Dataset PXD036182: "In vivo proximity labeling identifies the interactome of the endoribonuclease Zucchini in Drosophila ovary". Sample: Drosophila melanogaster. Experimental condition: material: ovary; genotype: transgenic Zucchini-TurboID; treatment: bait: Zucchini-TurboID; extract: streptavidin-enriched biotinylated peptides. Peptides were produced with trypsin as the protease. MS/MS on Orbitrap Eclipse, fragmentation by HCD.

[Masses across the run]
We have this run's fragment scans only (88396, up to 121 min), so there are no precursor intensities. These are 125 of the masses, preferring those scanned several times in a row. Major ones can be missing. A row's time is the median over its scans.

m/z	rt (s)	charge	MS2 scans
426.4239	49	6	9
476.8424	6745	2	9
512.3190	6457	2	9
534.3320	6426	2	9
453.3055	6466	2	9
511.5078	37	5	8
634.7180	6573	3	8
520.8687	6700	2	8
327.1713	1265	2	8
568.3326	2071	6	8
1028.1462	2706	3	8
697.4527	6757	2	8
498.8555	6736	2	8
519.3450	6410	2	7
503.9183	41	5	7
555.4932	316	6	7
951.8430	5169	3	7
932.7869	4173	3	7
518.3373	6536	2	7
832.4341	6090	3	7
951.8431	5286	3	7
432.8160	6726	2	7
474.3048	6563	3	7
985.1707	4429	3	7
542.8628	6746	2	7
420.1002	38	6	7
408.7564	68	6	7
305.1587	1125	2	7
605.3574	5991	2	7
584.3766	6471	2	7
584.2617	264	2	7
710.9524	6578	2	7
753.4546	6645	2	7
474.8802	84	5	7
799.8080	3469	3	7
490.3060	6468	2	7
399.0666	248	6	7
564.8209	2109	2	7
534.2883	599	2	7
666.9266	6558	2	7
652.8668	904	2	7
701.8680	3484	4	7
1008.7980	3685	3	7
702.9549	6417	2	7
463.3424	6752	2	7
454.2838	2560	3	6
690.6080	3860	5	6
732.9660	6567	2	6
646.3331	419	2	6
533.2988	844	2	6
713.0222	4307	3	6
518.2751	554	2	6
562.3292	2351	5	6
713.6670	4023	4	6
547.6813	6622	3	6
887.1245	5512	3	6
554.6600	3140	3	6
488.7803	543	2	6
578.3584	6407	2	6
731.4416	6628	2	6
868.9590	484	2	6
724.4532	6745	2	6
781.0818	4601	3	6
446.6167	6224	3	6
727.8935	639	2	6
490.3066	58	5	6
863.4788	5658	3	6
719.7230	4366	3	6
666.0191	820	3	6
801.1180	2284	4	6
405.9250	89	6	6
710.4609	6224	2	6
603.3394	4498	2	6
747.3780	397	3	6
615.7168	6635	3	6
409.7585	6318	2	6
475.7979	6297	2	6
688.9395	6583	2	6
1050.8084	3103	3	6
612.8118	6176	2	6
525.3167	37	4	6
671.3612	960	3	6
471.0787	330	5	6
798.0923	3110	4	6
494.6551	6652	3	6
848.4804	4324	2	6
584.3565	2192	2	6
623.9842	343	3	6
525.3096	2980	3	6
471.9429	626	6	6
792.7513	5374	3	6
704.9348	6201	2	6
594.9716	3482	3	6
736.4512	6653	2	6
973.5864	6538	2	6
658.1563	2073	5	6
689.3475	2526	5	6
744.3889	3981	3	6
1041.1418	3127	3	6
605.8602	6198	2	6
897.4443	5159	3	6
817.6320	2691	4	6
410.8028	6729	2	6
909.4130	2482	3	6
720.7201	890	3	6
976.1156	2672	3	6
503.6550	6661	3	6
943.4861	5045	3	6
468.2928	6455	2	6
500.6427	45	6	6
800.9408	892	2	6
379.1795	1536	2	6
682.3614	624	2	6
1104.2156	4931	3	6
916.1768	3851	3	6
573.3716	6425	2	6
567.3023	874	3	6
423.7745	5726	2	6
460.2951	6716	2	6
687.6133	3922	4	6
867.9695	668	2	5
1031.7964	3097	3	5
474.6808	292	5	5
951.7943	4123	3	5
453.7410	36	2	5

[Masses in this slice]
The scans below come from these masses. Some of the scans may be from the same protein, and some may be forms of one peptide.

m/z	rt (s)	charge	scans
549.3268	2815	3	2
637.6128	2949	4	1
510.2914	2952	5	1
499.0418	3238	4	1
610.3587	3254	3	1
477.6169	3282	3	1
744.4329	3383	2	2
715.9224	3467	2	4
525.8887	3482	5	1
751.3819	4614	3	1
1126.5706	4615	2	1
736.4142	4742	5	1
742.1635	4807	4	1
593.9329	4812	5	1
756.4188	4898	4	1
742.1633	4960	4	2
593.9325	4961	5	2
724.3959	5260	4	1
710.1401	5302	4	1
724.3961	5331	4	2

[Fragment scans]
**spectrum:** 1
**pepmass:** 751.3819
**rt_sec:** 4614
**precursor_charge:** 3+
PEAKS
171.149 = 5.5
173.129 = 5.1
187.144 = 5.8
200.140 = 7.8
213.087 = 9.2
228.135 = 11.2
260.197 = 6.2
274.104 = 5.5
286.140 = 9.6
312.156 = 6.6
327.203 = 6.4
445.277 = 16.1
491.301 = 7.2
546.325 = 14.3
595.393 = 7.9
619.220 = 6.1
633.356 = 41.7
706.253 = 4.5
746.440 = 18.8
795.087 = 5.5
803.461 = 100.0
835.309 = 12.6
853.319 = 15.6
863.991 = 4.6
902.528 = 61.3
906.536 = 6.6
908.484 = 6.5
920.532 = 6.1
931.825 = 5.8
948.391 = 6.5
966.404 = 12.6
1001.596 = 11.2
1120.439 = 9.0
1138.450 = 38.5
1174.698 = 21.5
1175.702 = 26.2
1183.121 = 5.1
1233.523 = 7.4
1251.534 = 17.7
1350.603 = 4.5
Assignment: SGETEDSFIGDLVVGLSTGQIK [99%]
Peak labels: 260.197 (y2); 274.104 (b3); 286.140 (internal IGD); 445.277 (y4); 546.325 (y5); 619.220 (b6); 633.356 (y6); 706.253 (b7); 746.440 (y7); 803.461 (y8); 835.309 (b8-18); 853.319 (b8); 902.528 (y9); 948.391 (b9-18); 966.404 (b9); 1001.596 (y10); 1120.439 (b11-18); 1138.450 (b11); 1233.523 (b12-18); 1251.534 (b12); 1350.603 (b13)

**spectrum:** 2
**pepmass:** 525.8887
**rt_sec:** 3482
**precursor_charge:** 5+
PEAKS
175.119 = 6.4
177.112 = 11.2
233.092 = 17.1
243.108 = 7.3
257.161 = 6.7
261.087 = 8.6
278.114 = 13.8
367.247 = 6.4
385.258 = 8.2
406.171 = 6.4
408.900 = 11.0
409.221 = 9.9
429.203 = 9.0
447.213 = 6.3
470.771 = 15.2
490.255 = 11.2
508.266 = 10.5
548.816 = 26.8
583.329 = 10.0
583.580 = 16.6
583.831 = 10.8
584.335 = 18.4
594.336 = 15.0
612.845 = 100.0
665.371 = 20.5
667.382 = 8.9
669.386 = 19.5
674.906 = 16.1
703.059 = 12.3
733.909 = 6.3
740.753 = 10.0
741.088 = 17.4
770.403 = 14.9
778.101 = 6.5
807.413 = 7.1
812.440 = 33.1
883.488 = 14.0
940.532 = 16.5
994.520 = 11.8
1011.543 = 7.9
Assignment: YNQILRIEEEIGAGVKFAGKSFR [99%]
Peak labels: 175.119 (y1); 243.108 (internal NQ); 257.161 (internal AGK); 261.087 (b2-17); 278.114 (b2); 406.171 (b3); 408.900 (y12^3); 409.221 (y3); 470.771 (y8^2); 548.816 (y10^2); 584.335 (y11^2); 594.336 (y5); 612.845 (y12^2); 665.371 (y6); 669.386 (y13^2); 703.059 (y19^3); 733.909 (y14^2); 740.753 (y20^3); 741.088 (y20^3+i); 812.440 (y7); 940.532 (y8)

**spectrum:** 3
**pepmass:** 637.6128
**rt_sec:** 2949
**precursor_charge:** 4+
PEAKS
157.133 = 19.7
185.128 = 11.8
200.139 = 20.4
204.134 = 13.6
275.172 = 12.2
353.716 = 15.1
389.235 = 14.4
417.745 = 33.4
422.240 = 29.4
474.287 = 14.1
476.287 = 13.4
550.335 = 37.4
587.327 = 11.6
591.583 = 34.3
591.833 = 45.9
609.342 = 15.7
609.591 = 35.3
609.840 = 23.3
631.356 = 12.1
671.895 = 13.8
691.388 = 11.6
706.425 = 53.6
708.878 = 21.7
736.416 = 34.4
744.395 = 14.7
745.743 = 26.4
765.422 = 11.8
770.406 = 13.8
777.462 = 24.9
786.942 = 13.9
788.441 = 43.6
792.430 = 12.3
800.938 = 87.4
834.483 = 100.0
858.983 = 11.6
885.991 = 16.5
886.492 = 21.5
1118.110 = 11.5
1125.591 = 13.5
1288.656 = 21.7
Assignment: LAKYNQILRIEEEIGAGVKFAGK [99%]
Peak labels: 157.133 (a2); 185.128 (b2); 200.139 (internal AK); 204.134 (y2); 275.172 (y3); 353.716 (y7^2); 389.235 (y8^2); 417.745 (y9^2); 422.240 (y4); 474.287 (y10^2); 476.287 (b4); 550.335 (y5); 591.583 (y21^4); 591.833 (y21^4+i); 609.342 (y22^4); 609.591 (y22^4+i); 609.840 (y22^4+2i); 671.895 (b11^2); 691.388 (y19^3); 706.425 (y7); 736.416 (b12^2); 745.743 (y20^3); 777.462 (y8); 788.441 (y21^3); 792.430 (b13-17^2); 800.938 (b13^2); 834.483 (y9); 858.983 (y16^2); 885.991 (b15^2); 886.492 (b15^2+i); 1118.110 (y20^2)

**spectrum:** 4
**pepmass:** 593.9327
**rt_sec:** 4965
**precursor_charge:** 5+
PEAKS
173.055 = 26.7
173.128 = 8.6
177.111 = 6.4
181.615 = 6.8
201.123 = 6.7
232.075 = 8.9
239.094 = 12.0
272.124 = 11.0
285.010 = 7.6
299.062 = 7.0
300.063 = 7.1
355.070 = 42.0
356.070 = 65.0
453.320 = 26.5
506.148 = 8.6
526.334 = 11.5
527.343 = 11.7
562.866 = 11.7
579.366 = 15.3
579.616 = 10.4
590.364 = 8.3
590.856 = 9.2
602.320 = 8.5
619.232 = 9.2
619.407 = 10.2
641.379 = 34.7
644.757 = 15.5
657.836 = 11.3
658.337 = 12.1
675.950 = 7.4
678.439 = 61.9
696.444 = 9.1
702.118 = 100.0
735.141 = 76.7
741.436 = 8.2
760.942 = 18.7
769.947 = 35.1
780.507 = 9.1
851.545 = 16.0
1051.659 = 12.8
Assignment: AC(+57.02)NC(+57.02)LLLKVNQIGTVTESIAAHLLAKK [90%]
Peak labels: 232.075 (b2); 506.148 (b4); 526.334 (y10^2); 590.856 (y11^2); 619.232 (b5); 641.379 (y12^2); 657.836 (b11^2); 658.337 (b11^2+i); 741.436 (y14^2); 760.942 (y15-18^2); 769.947 (y15^2); 780.507 (y7); 851.545 (y8); 1051.659 (y10)

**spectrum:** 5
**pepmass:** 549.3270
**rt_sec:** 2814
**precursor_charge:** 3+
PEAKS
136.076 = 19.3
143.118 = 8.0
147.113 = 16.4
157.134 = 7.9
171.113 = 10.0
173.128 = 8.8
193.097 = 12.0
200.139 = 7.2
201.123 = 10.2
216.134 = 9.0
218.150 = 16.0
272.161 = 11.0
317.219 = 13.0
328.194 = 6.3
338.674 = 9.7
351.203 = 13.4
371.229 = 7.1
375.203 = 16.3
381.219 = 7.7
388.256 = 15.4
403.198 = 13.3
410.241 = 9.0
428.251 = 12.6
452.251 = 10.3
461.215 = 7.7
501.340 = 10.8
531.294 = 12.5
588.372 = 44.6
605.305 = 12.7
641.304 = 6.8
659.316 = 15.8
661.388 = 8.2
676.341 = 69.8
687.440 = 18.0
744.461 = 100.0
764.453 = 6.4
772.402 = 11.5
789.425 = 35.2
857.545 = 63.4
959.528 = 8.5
Assignment: SKFGANAILGVSLAVAK [99%]
Peak labels: 143.118 (internal LG-28); 147.113 (y1); 171.113 (internal LG); 200.139 (y2-18); 201.123 (y2-17); 216.134 (b2); 218.150 (y2); 272.161 (internal SLA); 317.219 (y3); 338.674 (b7^2); 371.229 (y4-17); 388.256 (y4); 403.198 (b4-17); 501.340 (y5); 588.372 (y6); 605.305 (b6); 659.316 (b7-17); 676.341 (b7); 687.440 (y7); 744.461 (y8); 772.402 (b8-17); 789.425 (b8); 857.545 (y9); 959.528 (b10)

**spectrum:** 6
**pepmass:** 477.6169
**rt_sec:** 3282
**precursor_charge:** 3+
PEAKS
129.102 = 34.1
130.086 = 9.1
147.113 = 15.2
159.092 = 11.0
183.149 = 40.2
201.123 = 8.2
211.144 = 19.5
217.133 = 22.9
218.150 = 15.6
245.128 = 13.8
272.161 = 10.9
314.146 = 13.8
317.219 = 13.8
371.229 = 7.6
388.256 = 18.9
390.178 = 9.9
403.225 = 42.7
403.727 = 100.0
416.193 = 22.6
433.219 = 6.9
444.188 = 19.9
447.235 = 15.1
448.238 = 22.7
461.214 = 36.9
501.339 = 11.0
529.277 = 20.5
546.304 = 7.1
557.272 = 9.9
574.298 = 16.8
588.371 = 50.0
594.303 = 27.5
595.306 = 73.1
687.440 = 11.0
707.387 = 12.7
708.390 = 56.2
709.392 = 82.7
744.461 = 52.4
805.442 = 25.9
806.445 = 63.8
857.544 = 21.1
Against scan 5, this peptide measures about 215.13 Da lighter. Recurring here: that scan's y2, y3, y4, y5, y6, y7, y8 and y9. Shifted by that mass: that scan's b6 to 390.178 (b4 here), b7 to 461.214 (b5 here), b8 to 574.298 (b6 here).
Assignment: FGANAILGVSLAVAK [99%]
Peak labels: 129.102 (y1-18); 130.086 (y1-17); 147.113 (y1); 201.123 (y2-17); 218.150 (y2); 272.161 (internal SLA); 314.146 (internal GANA); 317.219 (y3); 371.229 (y4-17); 388.256 (y4); 390.178 (b4); 433.219 (a5); 444.188 (b5-17); 461.214 (b5); 501.339 (y5); 546.304 (a6); 557.272 (b6-17); 574.298 (b6); 588.371 (y6); 687.440 (y7); 744.461 (y8); 857.544 (y9)

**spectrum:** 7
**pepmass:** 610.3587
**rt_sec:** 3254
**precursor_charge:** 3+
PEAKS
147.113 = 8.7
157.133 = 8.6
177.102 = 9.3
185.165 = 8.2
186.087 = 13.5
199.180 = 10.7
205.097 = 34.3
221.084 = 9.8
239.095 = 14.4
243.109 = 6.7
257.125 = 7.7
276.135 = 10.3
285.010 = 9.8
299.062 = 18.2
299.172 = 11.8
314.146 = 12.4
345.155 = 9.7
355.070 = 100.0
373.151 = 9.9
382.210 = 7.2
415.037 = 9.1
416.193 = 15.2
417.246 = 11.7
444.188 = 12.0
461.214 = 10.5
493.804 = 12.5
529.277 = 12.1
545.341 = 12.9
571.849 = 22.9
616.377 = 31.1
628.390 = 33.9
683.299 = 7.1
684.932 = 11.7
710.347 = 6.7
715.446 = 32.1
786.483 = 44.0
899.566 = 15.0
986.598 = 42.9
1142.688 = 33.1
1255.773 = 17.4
Relative to scan 6, this peptide measures about 398.23 Da heavier. Shared peaks include scan 6's b5 and y1. Shifted by that mass: that scan's y2 to 616.377 (y7 here), y3 to 715.446 (y8 here), y4 to 786.483 (y9 here), y5 to 899.566 (y10 here), y6 to 986.598 (y11 here).
Assignment: FGANAILGVSLAVAKAGAAK [99%]
Peak labels: 147.113 (y1); 177.102 (a2); 186.087 (internal AN); 205.097 (b2); 243.109 (internal GAN); 257.125 (internal ANA); 276.135 (b3); 299.172 (internal NAI); 314.146 (internal GANA); 373.151 (b4-17); 417.246 (y5); 444.188 (b5-17); 461.214 (b5); 493.804 (y11^2); 545.341 (y6); 571.849 (y13^2); 616.377 (y7); 628.390 (y14^2); 684.932 (y15^2); 715.446 (y8); 786.483 (y9); 899.566 (y10); 986.598 (y11); 1142.688 (y13); 1255.773 (y14)

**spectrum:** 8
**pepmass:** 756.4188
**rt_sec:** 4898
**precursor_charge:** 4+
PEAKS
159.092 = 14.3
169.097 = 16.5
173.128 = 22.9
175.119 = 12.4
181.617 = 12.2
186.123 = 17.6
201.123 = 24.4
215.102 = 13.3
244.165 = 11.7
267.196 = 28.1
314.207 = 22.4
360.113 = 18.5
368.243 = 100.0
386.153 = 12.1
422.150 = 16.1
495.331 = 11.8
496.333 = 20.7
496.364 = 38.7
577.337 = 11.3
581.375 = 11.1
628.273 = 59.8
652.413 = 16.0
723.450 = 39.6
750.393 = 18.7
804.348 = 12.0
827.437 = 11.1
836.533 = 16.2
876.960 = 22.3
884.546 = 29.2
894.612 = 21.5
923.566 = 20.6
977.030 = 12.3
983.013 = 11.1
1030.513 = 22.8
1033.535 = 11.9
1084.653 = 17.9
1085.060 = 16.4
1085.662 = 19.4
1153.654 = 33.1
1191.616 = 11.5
Assignment: (+57.02)-KAC(+57.02)NC(+57.02)LLLKVNQIGTVTESIAAHLLAK [25%]; K(+57.02)AC(+57.02)NC(+57.02)LLLKVNQIGTVTESIAAHLLAK [15%]; something unlisted [60%]
The peaks do not settle the modification site.
Peak labels, taking the likeliest candidate: 186.123 (b1); 201.123 (y2-17); 314.207 (y3-17); 577.337 (y11^2); 581.375 (y5); 652.413 (y6); 723.450 (y7); 750.393 (b12^2); 804.348 (b6); 836.533 (y8); 876.960 (b15-18^2); 923.566 (y9); 977.030 (b17-18^2); 1030.513 (b8); 1085.060 (b19-18^2); 1153.654 (y11)

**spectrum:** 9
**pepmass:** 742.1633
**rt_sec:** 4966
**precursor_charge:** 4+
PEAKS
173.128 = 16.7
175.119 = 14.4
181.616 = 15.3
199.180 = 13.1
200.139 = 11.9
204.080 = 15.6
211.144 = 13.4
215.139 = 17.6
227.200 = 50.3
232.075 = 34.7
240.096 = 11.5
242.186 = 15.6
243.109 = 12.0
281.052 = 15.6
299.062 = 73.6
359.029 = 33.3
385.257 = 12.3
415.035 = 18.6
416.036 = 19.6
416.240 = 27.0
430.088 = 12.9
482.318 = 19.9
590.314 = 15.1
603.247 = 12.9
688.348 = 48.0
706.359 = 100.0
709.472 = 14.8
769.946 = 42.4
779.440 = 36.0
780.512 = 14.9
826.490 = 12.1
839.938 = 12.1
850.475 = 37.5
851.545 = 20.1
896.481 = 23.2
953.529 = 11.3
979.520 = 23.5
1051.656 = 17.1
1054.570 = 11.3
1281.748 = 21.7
The same neutral mass as scan 4, at another charge and at about the same time. Recurring here: scan 4's b2, y7, y8, y10 and y15^2.
Assignment: AC(+57.02)NC(+57.02)LLLKVNQIGTVTESIAAHLLAKK [90%]
Peak labels: 204.080 (a2); 232.075 (b2); 709.472 (y6); 769.946 (y15^2); 780.512 (y7); 826.490 (y16^2); 851.545 (y8); 1051.656 (y10); 1281.748 (y12)

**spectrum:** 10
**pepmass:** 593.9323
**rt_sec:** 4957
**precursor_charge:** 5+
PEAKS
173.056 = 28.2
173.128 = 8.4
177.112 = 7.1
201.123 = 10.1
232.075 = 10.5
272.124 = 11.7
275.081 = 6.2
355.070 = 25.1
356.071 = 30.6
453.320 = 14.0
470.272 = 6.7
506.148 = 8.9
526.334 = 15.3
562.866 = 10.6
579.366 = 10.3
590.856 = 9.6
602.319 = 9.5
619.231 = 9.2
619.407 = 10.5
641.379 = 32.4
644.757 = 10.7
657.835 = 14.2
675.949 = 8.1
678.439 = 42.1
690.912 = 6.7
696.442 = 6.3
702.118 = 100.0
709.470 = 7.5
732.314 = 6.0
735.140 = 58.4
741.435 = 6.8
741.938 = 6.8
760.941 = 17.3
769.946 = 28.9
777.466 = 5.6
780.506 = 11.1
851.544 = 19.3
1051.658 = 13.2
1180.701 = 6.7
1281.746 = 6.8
Same neutral mass as scan 9, in a different charge state and at about the same time. Recurring here: that scan's b2, y6, y7, y8, y10, y12 and y15^2.
Assignment: AC(+57.02)NC(+57.02)LLLKVNQIGTVTESIAAHLLAKK [99%]
Peak labels: 232.075 (b2); 470.272 (internal KVNQ); 506.148 (b4); 526.334 (y10^2); 590.856 (y11^2); 619.231 (b5); 641.379 (y12^2); 657.835 (b11^2); 690.912 (y13^2); 709.470 (y6); 732.314 (b6); 741.435 (y14^2); 741.938 (y14^2+i); 760.941 (y15-18^2); 769.946 (y15^2); 780.506 (y7); 851.544 (y8); 1051.658 (y10); 1180.701 (y11); 1281.746 (y12)

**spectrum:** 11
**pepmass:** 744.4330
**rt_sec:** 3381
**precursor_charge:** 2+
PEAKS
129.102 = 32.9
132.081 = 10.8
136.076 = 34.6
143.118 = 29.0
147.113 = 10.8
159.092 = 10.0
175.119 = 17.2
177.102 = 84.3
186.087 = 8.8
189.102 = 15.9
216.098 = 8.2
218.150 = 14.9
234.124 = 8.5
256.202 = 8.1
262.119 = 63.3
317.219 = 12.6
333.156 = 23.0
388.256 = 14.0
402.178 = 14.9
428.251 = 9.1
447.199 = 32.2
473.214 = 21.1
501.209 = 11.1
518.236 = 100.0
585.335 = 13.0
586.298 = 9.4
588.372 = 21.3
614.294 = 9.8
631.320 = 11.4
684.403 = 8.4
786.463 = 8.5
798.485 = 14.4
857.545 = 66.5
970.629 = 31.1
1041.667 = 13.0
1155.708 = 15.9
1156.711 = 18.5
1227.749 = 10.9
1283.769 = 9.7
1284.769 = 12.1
Relative to scan 6, the neutral mass is about 57.02 Da heavier. The peaks in common include that scan's y1, y2, y3, y4, y6 and y9. Moved by the same mass: scan 6's b4 to 447.199, b5 to 518.236, b6 to 631.320.
Assignment: (+57.02)-FGANAILGVSLAVAK [85%]; something unlisted [15%]
Peak labels: 129.102 (y1-18); 147.113 (y1); 177.102 (a1); 186.087 (internal AN); 218.150 (y2); 234.124 (a2); 262.119 (b2); 317.219 (y3); 333.156 (b3); 388.256 (y4); 447.199 (b4); 501.209 (b5-17); 518.236 (b5); 588.372 (y6); 614.294 (b6-17); 631.320 (b6); 857.545 (y9); 970.629 (y10); 1041.667 (y11); 1155.708 (y12); 1156.711 (y12+i); 1283.769 (y14); 1284.769 (y14+i)

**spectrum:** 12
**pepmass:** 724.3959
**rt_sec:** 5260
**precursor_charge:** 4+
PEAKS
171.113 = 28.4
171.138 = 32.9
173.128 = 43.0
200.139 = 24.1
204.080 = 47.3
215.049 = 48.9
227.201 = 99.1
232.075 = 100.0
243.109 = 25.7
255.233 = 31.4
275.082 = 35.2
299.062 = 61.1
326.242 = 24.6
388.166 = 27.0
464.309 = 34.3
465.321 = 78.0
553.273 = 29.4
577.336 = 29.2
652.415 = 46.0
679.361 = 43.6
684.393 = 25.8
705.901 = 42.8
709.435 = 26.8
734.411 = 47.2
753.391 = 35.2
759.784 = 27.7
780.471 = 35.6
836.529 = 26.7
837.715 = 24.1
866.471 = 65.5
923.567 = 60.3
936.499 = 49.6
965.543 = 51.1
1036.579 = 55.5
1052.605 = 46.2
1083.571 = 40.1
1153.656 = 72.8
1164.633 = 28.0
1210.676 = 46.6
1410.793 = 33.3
Assignment: no confident match

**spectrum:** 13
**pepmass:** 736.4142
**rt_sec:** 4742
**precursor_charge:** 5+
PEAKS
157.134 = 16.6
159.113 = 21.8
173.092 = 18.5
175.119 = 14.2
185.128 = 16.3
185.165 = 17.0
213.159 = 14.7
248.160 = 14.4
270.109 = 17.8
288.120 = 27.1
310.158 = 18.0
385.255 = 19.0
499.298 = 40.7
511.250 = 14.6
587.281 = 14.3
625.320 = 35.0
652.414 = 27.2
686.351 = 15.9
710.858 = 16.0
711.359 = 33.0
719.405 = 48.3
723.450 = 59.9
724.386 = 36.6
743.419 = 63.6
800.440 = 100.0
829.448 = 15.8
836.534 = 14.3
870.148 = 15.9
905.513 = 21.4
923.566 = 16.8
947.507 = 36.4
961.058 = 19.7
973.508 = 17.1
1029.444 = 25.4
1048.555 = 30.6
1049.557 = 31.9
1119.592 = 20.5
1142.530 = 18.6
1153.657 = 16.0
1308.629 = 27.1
Assignment: IATAVEKKAC(+57.02)NC(+57.02)LLLKVNQIGTVTESIAAHLLAK [60%]; something unlisted [40%]
Peak labels: 157.134 (a2); 185.128 (b2); 652.414 (y6); 723.450 (y7); 836.534 (y8); 923.566 (y9); 1153.657 (y11)

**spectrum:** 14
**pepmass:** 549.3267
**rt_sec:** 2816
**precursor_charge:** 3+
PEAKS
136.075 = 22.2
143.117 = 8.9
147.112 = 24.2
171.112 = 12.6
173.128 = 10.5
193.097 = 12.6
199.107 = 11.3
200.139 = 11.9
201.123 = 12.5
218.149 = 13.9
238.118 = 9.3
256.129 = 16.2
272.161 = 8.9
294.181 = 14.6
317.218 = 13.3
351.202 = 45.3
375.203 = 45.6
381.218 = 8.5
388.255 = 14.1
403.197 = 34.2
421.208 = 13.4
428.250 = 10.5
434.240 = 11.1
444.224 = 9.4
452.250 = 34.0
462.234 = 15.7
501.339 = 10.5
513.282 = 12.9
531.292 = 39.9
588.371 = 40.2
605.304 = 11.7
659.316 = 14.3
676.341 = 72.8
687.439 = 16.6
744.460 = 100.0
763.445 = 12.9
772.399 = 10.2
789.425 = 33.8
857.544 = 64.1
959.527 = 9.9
The same precursor as scan 5 and at about the same time. Recurring here: scan 5's y2, y3, y4, y5, y6, y7, y8 and y9.
Assignment: SKFGANAILGVSLAVAK [99%]
Peak labels: 143.117 (internal LG-28); 147.112 (y1); 171.112 (internal LG); 199.107 (b2-17); 200.139 (y2-18); 201.123 (y2-17); 218.149 (y2); 272.161 (internal SLA); 317.218 (y3); 388.255 (y4); 403.197 (b4-17); 501.339 (y5); 588.371 (y6); 605.304 (b6); 659.316 (b7-17); 676.341 (b7); 687.439 (y7); 744.460 (y8); 772.399 (b8-17); 789.425 (b8); 857.544 (y9); 959.527 (b10)

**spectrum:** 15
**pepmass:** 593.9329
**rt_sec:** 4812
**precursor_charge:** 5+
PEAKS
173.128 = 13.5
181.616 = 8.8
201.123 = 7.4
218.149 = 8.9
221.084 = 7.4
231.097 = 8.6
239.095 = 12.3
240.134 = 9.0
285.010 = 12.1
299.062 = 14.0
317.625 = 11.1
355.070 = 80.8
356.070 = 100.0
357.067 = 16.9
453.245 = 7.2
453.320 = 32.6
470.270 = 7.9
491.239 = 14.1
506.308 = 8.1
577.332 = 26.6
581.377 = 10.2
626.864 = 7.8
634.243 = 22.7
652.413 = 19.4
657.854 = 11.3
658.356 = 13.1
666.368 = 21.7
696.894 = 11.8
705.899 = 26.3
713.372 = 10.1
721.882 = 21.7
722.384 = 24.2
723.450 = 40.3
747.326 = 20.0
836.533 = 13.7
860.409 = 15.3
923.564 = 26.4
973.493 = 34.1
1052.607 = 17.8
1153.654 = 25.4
Assignment: KAC(+57.02)NC(+57.02)LLLKVNQIGTVTESIAAHLLAK [99%]
Peak labels: 201.123 (y2-17); 218.149 (y2); 231.097 (internal TE); 317.625 (b5^2); 470.270 (internal KVNQ); 577.332 (y11^2); 581.377 (y5); 626.864 (y12^2); 634.243 (b5); 652.413 (y6); 657.854 (b11^2); 658.356 (b11^2+i); 696.894 (y14-18^2); 705.899 (y14^2); 713.372 (b12-17^2); 721.882 (b12^2); 722.384 (b12^2+i); 723.450 (y7); 747.326 (b6); 836.533 (y8); 860.409 (b7); 923.564 (y9); 973.493 (b8); 1052.607 (y10); 1153.654 (y11)

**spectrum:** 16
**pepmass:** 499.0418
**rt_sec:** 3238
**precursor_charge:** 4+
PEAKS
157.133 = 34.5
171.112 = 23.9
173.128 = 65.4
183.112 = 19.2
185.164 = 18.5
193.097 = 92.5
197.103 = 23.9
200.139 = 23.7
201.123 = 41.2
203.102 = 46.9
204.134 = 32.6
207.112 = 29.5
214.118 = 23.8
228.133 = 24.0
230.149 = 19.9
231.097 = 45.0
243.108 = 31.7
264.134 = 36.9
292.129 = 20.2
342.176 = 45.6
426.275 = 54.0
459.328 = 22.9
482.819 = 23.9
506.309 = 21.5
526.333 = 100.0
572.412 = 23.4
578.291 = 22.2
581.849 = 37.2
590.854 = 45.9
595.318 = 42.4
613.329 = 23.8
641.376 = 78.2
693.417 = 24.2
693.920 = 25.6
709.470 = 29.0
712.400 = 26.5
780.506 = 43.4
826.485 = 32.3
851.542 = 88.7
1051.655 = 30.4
Against scan 9, the neutral mass is about 972.49 Da lighter. The peaks in common include scan 9's y6, y7, y8, y10 and y16^2.
Assignment: VNQIGTVTESIAAHLLAKK [99%]
Peak labels: 171.112 (internal IG); 173.128 (internal TV-28); 183.112 (internal TV-18); 200.139 (internal AK); 201.123 (internal TV); 203.102 (internal TE-28); 214.118 (b2); 231.097 (internal TE); 243.108 (internal NQ); 342.176 (b3); 426.275 (y8^2); 459.328 (y4); 482.819 (y9^2); 526.333 (y10^2); 572.412 (y5); 581.849 (y11-18^2); 590.854 (y11^2); 595.318 (b6-18); 613.329 (b6); 641.376 (y12^2); 709.470 (y6); 712.400 (b7); 780.506 (y7); 826.485 (y16^2); 851.542 (y8); 1051.655 (y10)

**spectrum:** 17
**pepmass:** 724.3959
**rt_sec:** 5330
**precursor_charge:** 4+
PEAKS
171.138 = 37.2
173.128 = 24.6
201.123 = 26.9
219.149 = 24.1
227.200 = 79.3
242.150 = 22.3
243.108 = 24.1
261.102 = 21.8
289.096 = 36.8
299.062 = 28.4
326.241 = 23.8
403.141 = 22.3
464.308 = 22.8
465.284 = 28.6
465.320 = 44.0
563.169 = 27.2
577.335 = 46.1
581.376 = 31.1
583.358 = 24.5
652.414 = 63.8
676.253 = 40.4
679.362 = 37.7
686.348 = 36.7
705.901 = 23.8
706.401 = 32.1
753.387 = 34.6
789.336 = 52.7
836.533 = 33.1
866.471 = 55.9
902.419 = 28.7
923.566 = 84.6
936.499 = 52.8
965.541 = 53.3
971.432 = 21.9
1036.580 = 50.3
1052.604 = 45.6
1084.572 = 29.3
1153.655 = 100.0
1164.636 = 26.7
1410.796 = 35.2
Against scan 15, this peptide measures about 71.07 Da lighter. Shared peaks include scan 15's y5, y6, y8, y9, y10, y11, y11^2 and y14^2. Shifted by that mass, divided by the ion's charge: scan 15's b5 to 563.169 (b4 here), b6 to 676.253 (b5 here), b7 to 789.336 (b6 here), b8 to 902.419 (b7 here), b12^2 to 686.348 (b11^2 here).
Assignment: (+57.02)-AC(+57.02)NC(+57.02)LLLKVNQIGTVTESIAAHLLAK [90%]
Peak labels: 201.123 (y2-17); 242.150 (internal QI); 243.108 (internal NQ); 261.102 (a2); 289.096 (b2); 403.141 (b3); 563.169 (b4); 577.335 (y11^2); 581.376 (y5); 652.414 (y6); 676.253 (b5); 686.348 (b11^2); 705.901 (y14^2); 706.401 (y14^2+i); 789.336 (b6); 836.533 (y8); 902.419 (b7); 923.566 (y9); 1052.604 (y10); 1153.655 (y11); 1410.796 (y14)

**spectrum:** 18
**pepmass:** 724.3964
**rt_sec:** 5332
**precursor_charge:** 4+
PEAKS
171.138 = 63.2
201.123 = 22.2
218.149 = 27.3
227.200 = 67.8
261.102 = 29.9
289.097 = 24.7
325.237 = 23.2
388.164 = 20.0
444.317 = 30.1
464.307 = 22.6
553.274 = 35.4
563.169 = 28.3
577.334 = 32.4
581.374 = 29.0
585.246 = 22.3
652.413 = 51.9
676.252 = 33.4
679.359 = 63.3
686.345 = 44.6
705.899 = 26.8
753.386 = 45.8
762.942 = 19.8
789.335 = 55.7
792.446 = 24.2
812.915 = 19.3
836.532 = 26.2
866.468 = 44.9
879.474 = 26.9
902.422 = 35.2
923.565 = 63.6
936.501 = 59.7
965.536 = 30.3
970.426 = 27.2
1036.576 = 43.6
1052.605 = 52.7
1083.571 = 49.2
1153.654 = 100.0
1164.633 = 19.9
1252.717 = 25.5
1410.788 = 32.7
The same precursor as scan 17 and at about the same time. Recurring here: that scan's y6, y8, y9, y10, y11, y11^2, y14 and y14^2.
Assignment: (+57.02)-AC(+57.02)NC(+57.02)LLLKVNQIGTVTESIAAHLLAK [85%]; something unlisted [15%]
Peak labels: 201.123 (y2-17); 218.149 (y2); 261.102 (a2); 289.097 (b2); 388.164 (internal NC(+57.02)L); 444.317 (y4); 563.169 (b4); 577.334 (y11^2); 581.374 (y5); 652.413 (y6); 676.252 (b5); 686.345 (b11^2); 705.899 (y14^2); 789.335 (b6); 812.915 (b14-18^2); 836.532 (y8); 902.422 (b7); 923.565 (y9); 1052.605 (y10); 1153.654 (y11); 1252.717 (y12); 1410.788 (y14)

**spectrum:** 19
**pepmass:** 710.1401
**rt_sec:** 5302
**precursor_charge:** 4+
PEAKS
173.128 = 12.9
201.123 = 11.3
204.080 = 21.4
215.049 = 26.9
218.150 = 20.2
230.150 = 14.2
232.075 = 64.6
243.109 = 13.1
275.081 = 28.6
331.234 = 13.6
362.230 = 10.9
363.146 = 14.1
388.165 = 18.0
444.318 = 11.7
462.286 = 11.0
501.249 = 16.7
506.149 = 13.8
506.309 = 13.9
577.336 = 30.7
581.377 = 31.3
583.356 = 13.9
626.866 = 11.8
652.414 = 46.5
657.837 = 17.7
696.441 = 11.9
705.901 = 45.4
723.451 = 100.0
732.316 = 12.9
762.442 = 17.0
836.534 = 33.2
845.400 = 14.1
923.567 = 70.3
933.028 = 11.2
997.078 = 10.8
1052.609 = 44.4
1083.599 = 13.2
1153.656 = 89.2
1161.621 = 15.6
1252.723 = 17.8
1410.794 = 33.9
Compared with scan 17, the neutral mass is about 57.02 Da lighter. The peaks in common include scan 17's y6, y8, y9, y10, y11, y11^2, y14 and y14^2. Moved by the same mass, divided by the ion's charge: that scan's b2 to 232.075, b4 to 506.149, b6 to 732.316, b7 to 845.400, b11^2 to 657.837.
Assignment: AC(+57.02)NC(+57.02)LLLKVNQIGTVTESIAAHLLAK [99%]
Peak labels: 201.123 (y2-17); 204.080 (a2); 218.150 (y2); 232.075 (b2); 243.109 (internal NQ); 275.081 (internal C(+57.02)N); 331.234 (y3); 362.230 (y7^2); 388.165 (internal NC(+57.02)L); 444.318 (y4); 462.286 (y9^2); 501.249 (internal NC(+57.02)LL); 506.149 (b4); 577.336 (y11^2); 581.377 (y5); 626.866 (y12^2); 652.414 (y6); 657.837 (b11^2); 705.901 (y14^2); 723.451 (y7); 732.316 (b6); 762.442 (y15^2); 836.534 (y8); 845.400 (b7); 923.567 (y9); 933.028 (y18^2); 997.078 (y19^2); 1052.609 (y10); 1153.656 (y11); 1252.723 (y12); 1410.794 (y14)

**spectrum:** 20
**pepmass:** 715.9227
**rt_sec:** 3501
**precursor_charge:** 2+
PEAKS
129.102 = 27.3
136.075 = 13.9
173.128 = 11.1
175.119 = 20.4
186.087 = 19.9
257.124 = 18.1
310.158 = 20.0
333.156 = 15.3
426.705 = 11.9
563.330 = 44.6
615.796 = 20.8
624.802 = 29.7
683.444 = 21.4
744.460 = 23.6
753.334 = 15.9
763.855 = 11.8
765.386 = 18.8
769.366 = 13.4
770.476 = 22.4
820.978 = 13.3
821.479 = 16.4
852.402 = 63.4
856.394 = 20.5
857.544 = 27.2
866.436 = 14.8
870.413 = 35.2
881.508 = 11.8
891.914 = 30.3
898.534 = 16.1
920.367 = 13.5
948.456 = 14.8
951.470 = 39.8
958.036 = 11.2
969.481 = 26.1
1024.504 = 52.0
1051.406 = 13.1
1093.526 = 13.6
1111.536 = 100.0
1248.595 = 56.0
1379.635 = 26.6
Assignment: FGANAILGVSLAVAK [60%]; something unlisted [40%]
Peak labels: 129.102 (y1-18); 744.460 (y8); 857.544 (y9)
Probably mixed in: VSIC(+57.02)HTATVIANAFMHSGTTSDQFLR/4 at m/z 716.85, with 175.119 (y1); 563.330 (y4); 765.386 (y6); 769.366 (b7); 866.436 (y7); 870.413 (b8); 969.481 (b9); 1024.504 (y9); 1111.536 (y10); 1248.595 (y11); 1379.635 (y12)

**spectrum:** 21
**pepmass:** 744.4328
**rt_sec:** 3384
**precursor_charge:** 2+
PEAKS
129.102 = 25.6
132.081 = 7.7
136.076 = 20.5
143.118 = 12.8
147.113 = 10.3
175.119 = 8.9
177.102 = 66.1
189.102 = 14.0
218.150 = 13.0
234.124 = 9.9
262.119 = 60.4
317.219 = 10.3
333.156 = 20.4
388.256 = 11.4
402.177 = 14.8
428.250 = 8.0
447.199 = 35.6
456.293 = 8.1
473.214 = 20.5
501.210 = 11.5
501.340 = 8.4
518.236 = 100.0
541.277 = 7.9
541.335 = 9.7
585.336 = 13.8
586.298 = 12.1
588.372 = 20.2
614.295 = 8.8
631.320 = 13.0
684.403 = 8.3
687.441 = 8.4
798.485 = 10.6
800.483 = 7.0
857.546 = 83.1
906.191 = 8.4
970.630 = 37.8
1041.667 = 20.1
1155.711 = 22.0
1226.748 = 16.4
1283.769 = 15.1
The same precursor as scan 11 and at about the same time. The peaks in common include that scan's y3, y4, y6, y9, y10, y11, y12 and y14.
Assignment: (+57.02)-FGANAILGVSLAVAK [85%]; something unlisted [15%]
Peak labels: 129.102 (y1-18); 147.113 (y1); 177.102 (a1); 218.150 (y2); 234.124 (a2); 262.119 (b2); 317.219 (y3); 333.156 (b3); 388.256 (y4); 447.199 (b4); 501.210 (b5-17); 501.340 (y5); 518.236 (b5); 588.372 (y6); 614.295 (b6-17); 631.320 (b6); 687.441 (y7); 857.546 (y9); 970.630 (y10); 1041.667 (y11); 1155.711 (y12); 1226.748 (y13); 1283.769 (y14)

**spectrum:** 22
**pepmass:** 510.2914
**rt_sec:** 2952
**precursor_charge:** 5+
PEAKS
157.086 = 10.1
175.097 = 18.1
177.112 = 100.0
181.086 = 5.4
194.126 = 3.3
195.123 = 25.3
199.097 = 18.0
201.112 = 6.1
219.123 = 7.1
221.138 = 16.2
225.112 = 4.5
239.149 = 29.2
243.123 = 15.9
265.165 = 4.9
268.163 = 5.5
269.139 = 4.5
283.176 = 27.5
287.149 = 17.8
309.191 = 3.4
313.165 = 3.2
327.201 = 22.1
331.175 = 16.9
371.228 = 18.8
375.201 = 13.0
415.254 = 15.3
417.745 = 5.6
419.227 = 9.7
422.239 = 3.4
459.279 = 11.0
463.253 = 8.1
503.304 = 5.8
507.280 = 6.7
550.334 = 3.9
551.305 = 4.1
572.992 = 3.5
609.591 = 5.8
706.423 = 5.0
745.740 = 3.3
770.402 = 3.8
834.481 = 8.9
Same neutral mass as scan 3, at another charge and at about the same time. Recurring here: scan 3's y4, y5, y7, y9, y9^2 and y20^3.
Assignment: LAKYNQILRIEEEIGAGVKFAGK [90%]
Peak labels: 417.745 (y9^2); 422.239 (y4); 550.334 (y5); 572.992 (y16^3); 706.423 (y7); 745.740 (y20^3); 834.481 (y9)

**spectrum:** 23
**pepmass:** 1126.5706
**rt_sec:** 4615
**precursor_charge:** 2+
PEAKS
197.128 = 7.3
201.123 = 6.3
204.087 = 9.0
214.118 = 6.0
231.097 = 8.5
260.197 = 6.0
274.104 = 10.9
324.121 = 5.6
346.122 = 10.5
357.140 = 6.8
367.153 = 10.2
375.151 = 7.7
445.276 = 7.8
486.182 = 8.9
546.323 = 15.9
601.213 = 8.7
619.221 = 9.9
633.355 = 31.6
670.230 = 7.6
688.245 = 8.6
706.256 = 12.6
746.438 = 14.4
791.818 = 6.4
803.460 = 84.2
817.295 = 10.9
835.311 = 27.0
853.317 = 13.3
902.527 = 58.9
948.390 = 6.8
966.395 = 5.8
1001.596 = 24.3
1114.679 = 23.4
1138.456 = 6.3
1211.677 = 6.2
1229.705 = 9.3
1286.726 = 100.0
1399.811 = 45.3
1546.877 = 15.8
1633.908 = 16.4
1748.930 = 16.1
The same neutral mass as scan 1, at another charge and at about the same time. Shared peaks include that scan's y2, y4, y5, y6, y7, y8, y9 and y10.
Assignment: SGETEDSFIGDLVVGLSTGQIK [99%]
Peak labels: 201.123 (internal LS); 231.097 (internal ET); 260.197 (y2); 274.104 (b3); 346.122 (internal TED); 357.140 (b4-18); 375.151 (b4); 445.276 (y4); 486.182 (b5-18); 546.323 (y5); 601.213 (b6-18); 619.221 (b6); 633.355 (y6); 688.245 (b7-18); 706.256 (b7); 746.438 (y7); 803.460 (y8); 835.311 (b8-18); 853.317 (b8); 902.527 (y9); 948.390 (b9-18); 966.395 (b9); 1001.596 (y10); 1114.679 (y11); 1138.456 (b11); 1229.705 (y12); 1286.726 (y13); 1399.811 (y14); 1546.877 (y15); 1633.908 (y16); 1748.930 (y17)

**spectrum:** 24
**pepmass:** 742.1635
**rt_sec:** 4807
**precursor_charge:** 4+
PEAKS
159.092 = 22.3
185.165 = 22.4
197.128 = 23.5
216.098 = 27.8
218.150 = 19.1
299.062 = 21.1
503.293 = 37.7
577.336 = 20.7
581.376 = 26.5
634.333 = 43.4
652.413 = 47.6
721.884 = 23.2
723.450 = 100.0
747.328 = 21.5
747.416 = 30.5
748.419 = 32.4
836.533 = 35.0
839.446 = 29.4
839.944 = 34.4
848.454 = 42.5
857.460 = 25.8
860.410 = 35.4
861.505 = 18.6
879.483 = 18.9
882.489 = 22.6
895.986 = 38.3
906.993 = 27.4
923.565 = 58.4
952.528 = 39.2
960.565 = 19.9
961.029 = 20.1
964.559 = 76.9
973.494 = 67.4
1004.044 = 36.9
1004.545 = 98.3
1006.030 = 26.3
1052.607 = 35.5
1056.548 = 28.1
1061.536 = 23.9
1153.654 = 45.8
Same neutral mass as scan 15, in a different charge state and at about the same time. Shared peaks include scan 15's y5, y6, y7, y8, y9, y10, y11 and y11^2.
Assignment: KAC(+57.02)NC(+57.02)LLLKVNQIGTVTESIAAHLLAK [99%]
Peak labels: 218.150 (y2); 577.336 (y11^2); 581.376 (y5); 652.413 (y6); 721.884 (b12^2); 723.450 (y7); 747.328 (b6); 836.533 (y8); 848.454 (b15-18^2); 857.460 (b15^2); 860.410 (b7); 906.993 (b16^2); 923.565 (y9); 973.494 (b8); 1052.607 (y10); 1056.548 (b19-18^2); 1153.654 (y11)

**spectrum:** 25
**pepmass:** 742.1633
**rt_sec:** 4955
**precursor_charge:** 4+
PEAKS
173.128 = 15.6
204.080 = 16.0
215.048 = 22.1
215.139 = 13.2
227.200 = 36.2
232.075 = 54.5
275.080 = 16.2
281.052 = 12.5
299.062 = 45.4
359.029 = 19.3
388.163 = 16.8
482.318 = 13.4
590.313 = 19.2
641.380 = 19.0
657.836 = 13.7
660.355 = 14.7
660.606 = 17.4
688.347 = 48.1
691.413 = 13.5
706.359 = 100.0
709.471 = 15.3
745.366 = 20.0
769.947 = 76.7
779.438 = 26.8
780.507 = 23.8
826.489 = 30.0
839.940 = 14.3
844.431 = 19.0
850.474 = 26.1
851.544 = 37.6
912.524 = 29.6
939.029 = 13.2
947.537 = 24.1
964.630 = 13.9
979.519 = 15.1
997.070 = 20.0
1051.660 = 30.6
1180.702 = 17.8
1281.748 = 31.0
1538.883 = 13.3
The same precursor as scan 9 and at about the same time. Shared peaks include scan 9's b2, y6, y7, y8, y10, y12, y15^2 and y16^2.
Assignment: AC(+57.02)NC(+57.02)LLLKVNQIGTVTESIAAHLLAKK [90%]
Peak labels: 204.080 (a2); 232.075 (b2); 275.080 (internal C(+57.02)N); 388.163 (internal NC(+57.02)L); 641.380 (y12^2); 657.836 (b11^2); 709.471 (y6); 769.947 (y15^2); 780.507 (y7); 826.489 (y16^2); 851.544 (y8); 939.029 (y18-17^2); 947.537 (y18^2); 964.630 (y9); 997.070 (y19^2); 1051.660 (y10); 1180.702 (y11); 1281.748 (y12); 1538.883 (y15)

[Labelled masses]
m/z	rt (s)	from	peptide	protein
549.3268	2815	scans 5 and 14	SKFGANAILGVSLAVAK	Eno
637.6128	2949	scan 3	LAKYNQILRIEEEIGAGVKFAGK	Eno
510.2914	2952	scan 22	LAKYNQILRIEEEIGAGVKFAGK	Eno
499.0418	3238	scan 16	VNQIGTVTESIAAHLLAKK	Eno
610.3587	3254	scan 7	FGANAILGVSLAVAKAGAAK	Eno
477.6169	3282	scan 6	FGANAILGVSLAVAK	Eno
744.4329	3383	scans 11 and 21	(+57.02)-FGANAILGVSLAVAK	Eno
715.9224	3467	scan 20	FGANAILGVSLAVAK (uncertain)	Eno, if the peptide is right
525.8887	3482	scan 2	YNQILRIEEEIGAGVKFAGKSFR	Eno
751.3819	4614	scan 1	SGETEDSFIGDLVVGLSTGQIK	Eno
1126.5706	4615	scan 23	SGETEDSFIGDLVVGLSTGQIK	Eno
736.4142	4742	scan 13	IATAVEKKAC(+57.02)NC(+57.02)LLLKVNQIGTVTESIAAHLLAK (uncertain)	Eno, if the peptide is right
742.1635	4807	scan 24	KAC(+57.02)NC(+57.02)LLLKVNQIGTVTESIAAHLLAK	Eno
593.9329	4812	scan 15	KAC(+57.02)NC(+57.02)LLLKVNQIGTVTESIAAHLLAK	Eno
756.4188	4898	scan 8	(+57.02)-KAC(+57.02)NC(+57.02)LLLKVNQIGTVTESIAAHLLAK (only a guess)	Eno, if the peptide is right
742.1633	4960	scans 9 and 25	AC(+57.02)NC(+57.02)LLLKVNQIGTVTESIAAHLLAKK	Eno
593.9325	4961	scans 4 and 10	AC(+57.02)NC(+57.02)LLLKVNQIGTVTESIAAHLLAKK	Eno
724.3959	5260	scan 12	unassigned	-
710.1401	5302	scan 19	AC(+57.02)NC(+57.02)LLLKVNQIGTVTESIAAHLLAK	Eno
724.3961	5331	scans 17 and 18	(+57.02)-AC(+57.02)NC(+57.02)LLLKVNQIGTVTESIAAHLLAK	Eno

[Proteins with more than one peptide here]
- Scans 1, 2, 3, 4, 5, 6, 7, 9, 10, 11, 14, 15, 16, 17, 18, 19, 21, 22, 23, 24 and 25: 10 peptides of Enolase (Eno, P15007). These scans cover residues 171-192, 403-430, 441-462 and 472-497 of its 500 residues. Scans 8, 13 and 20 may belong here too.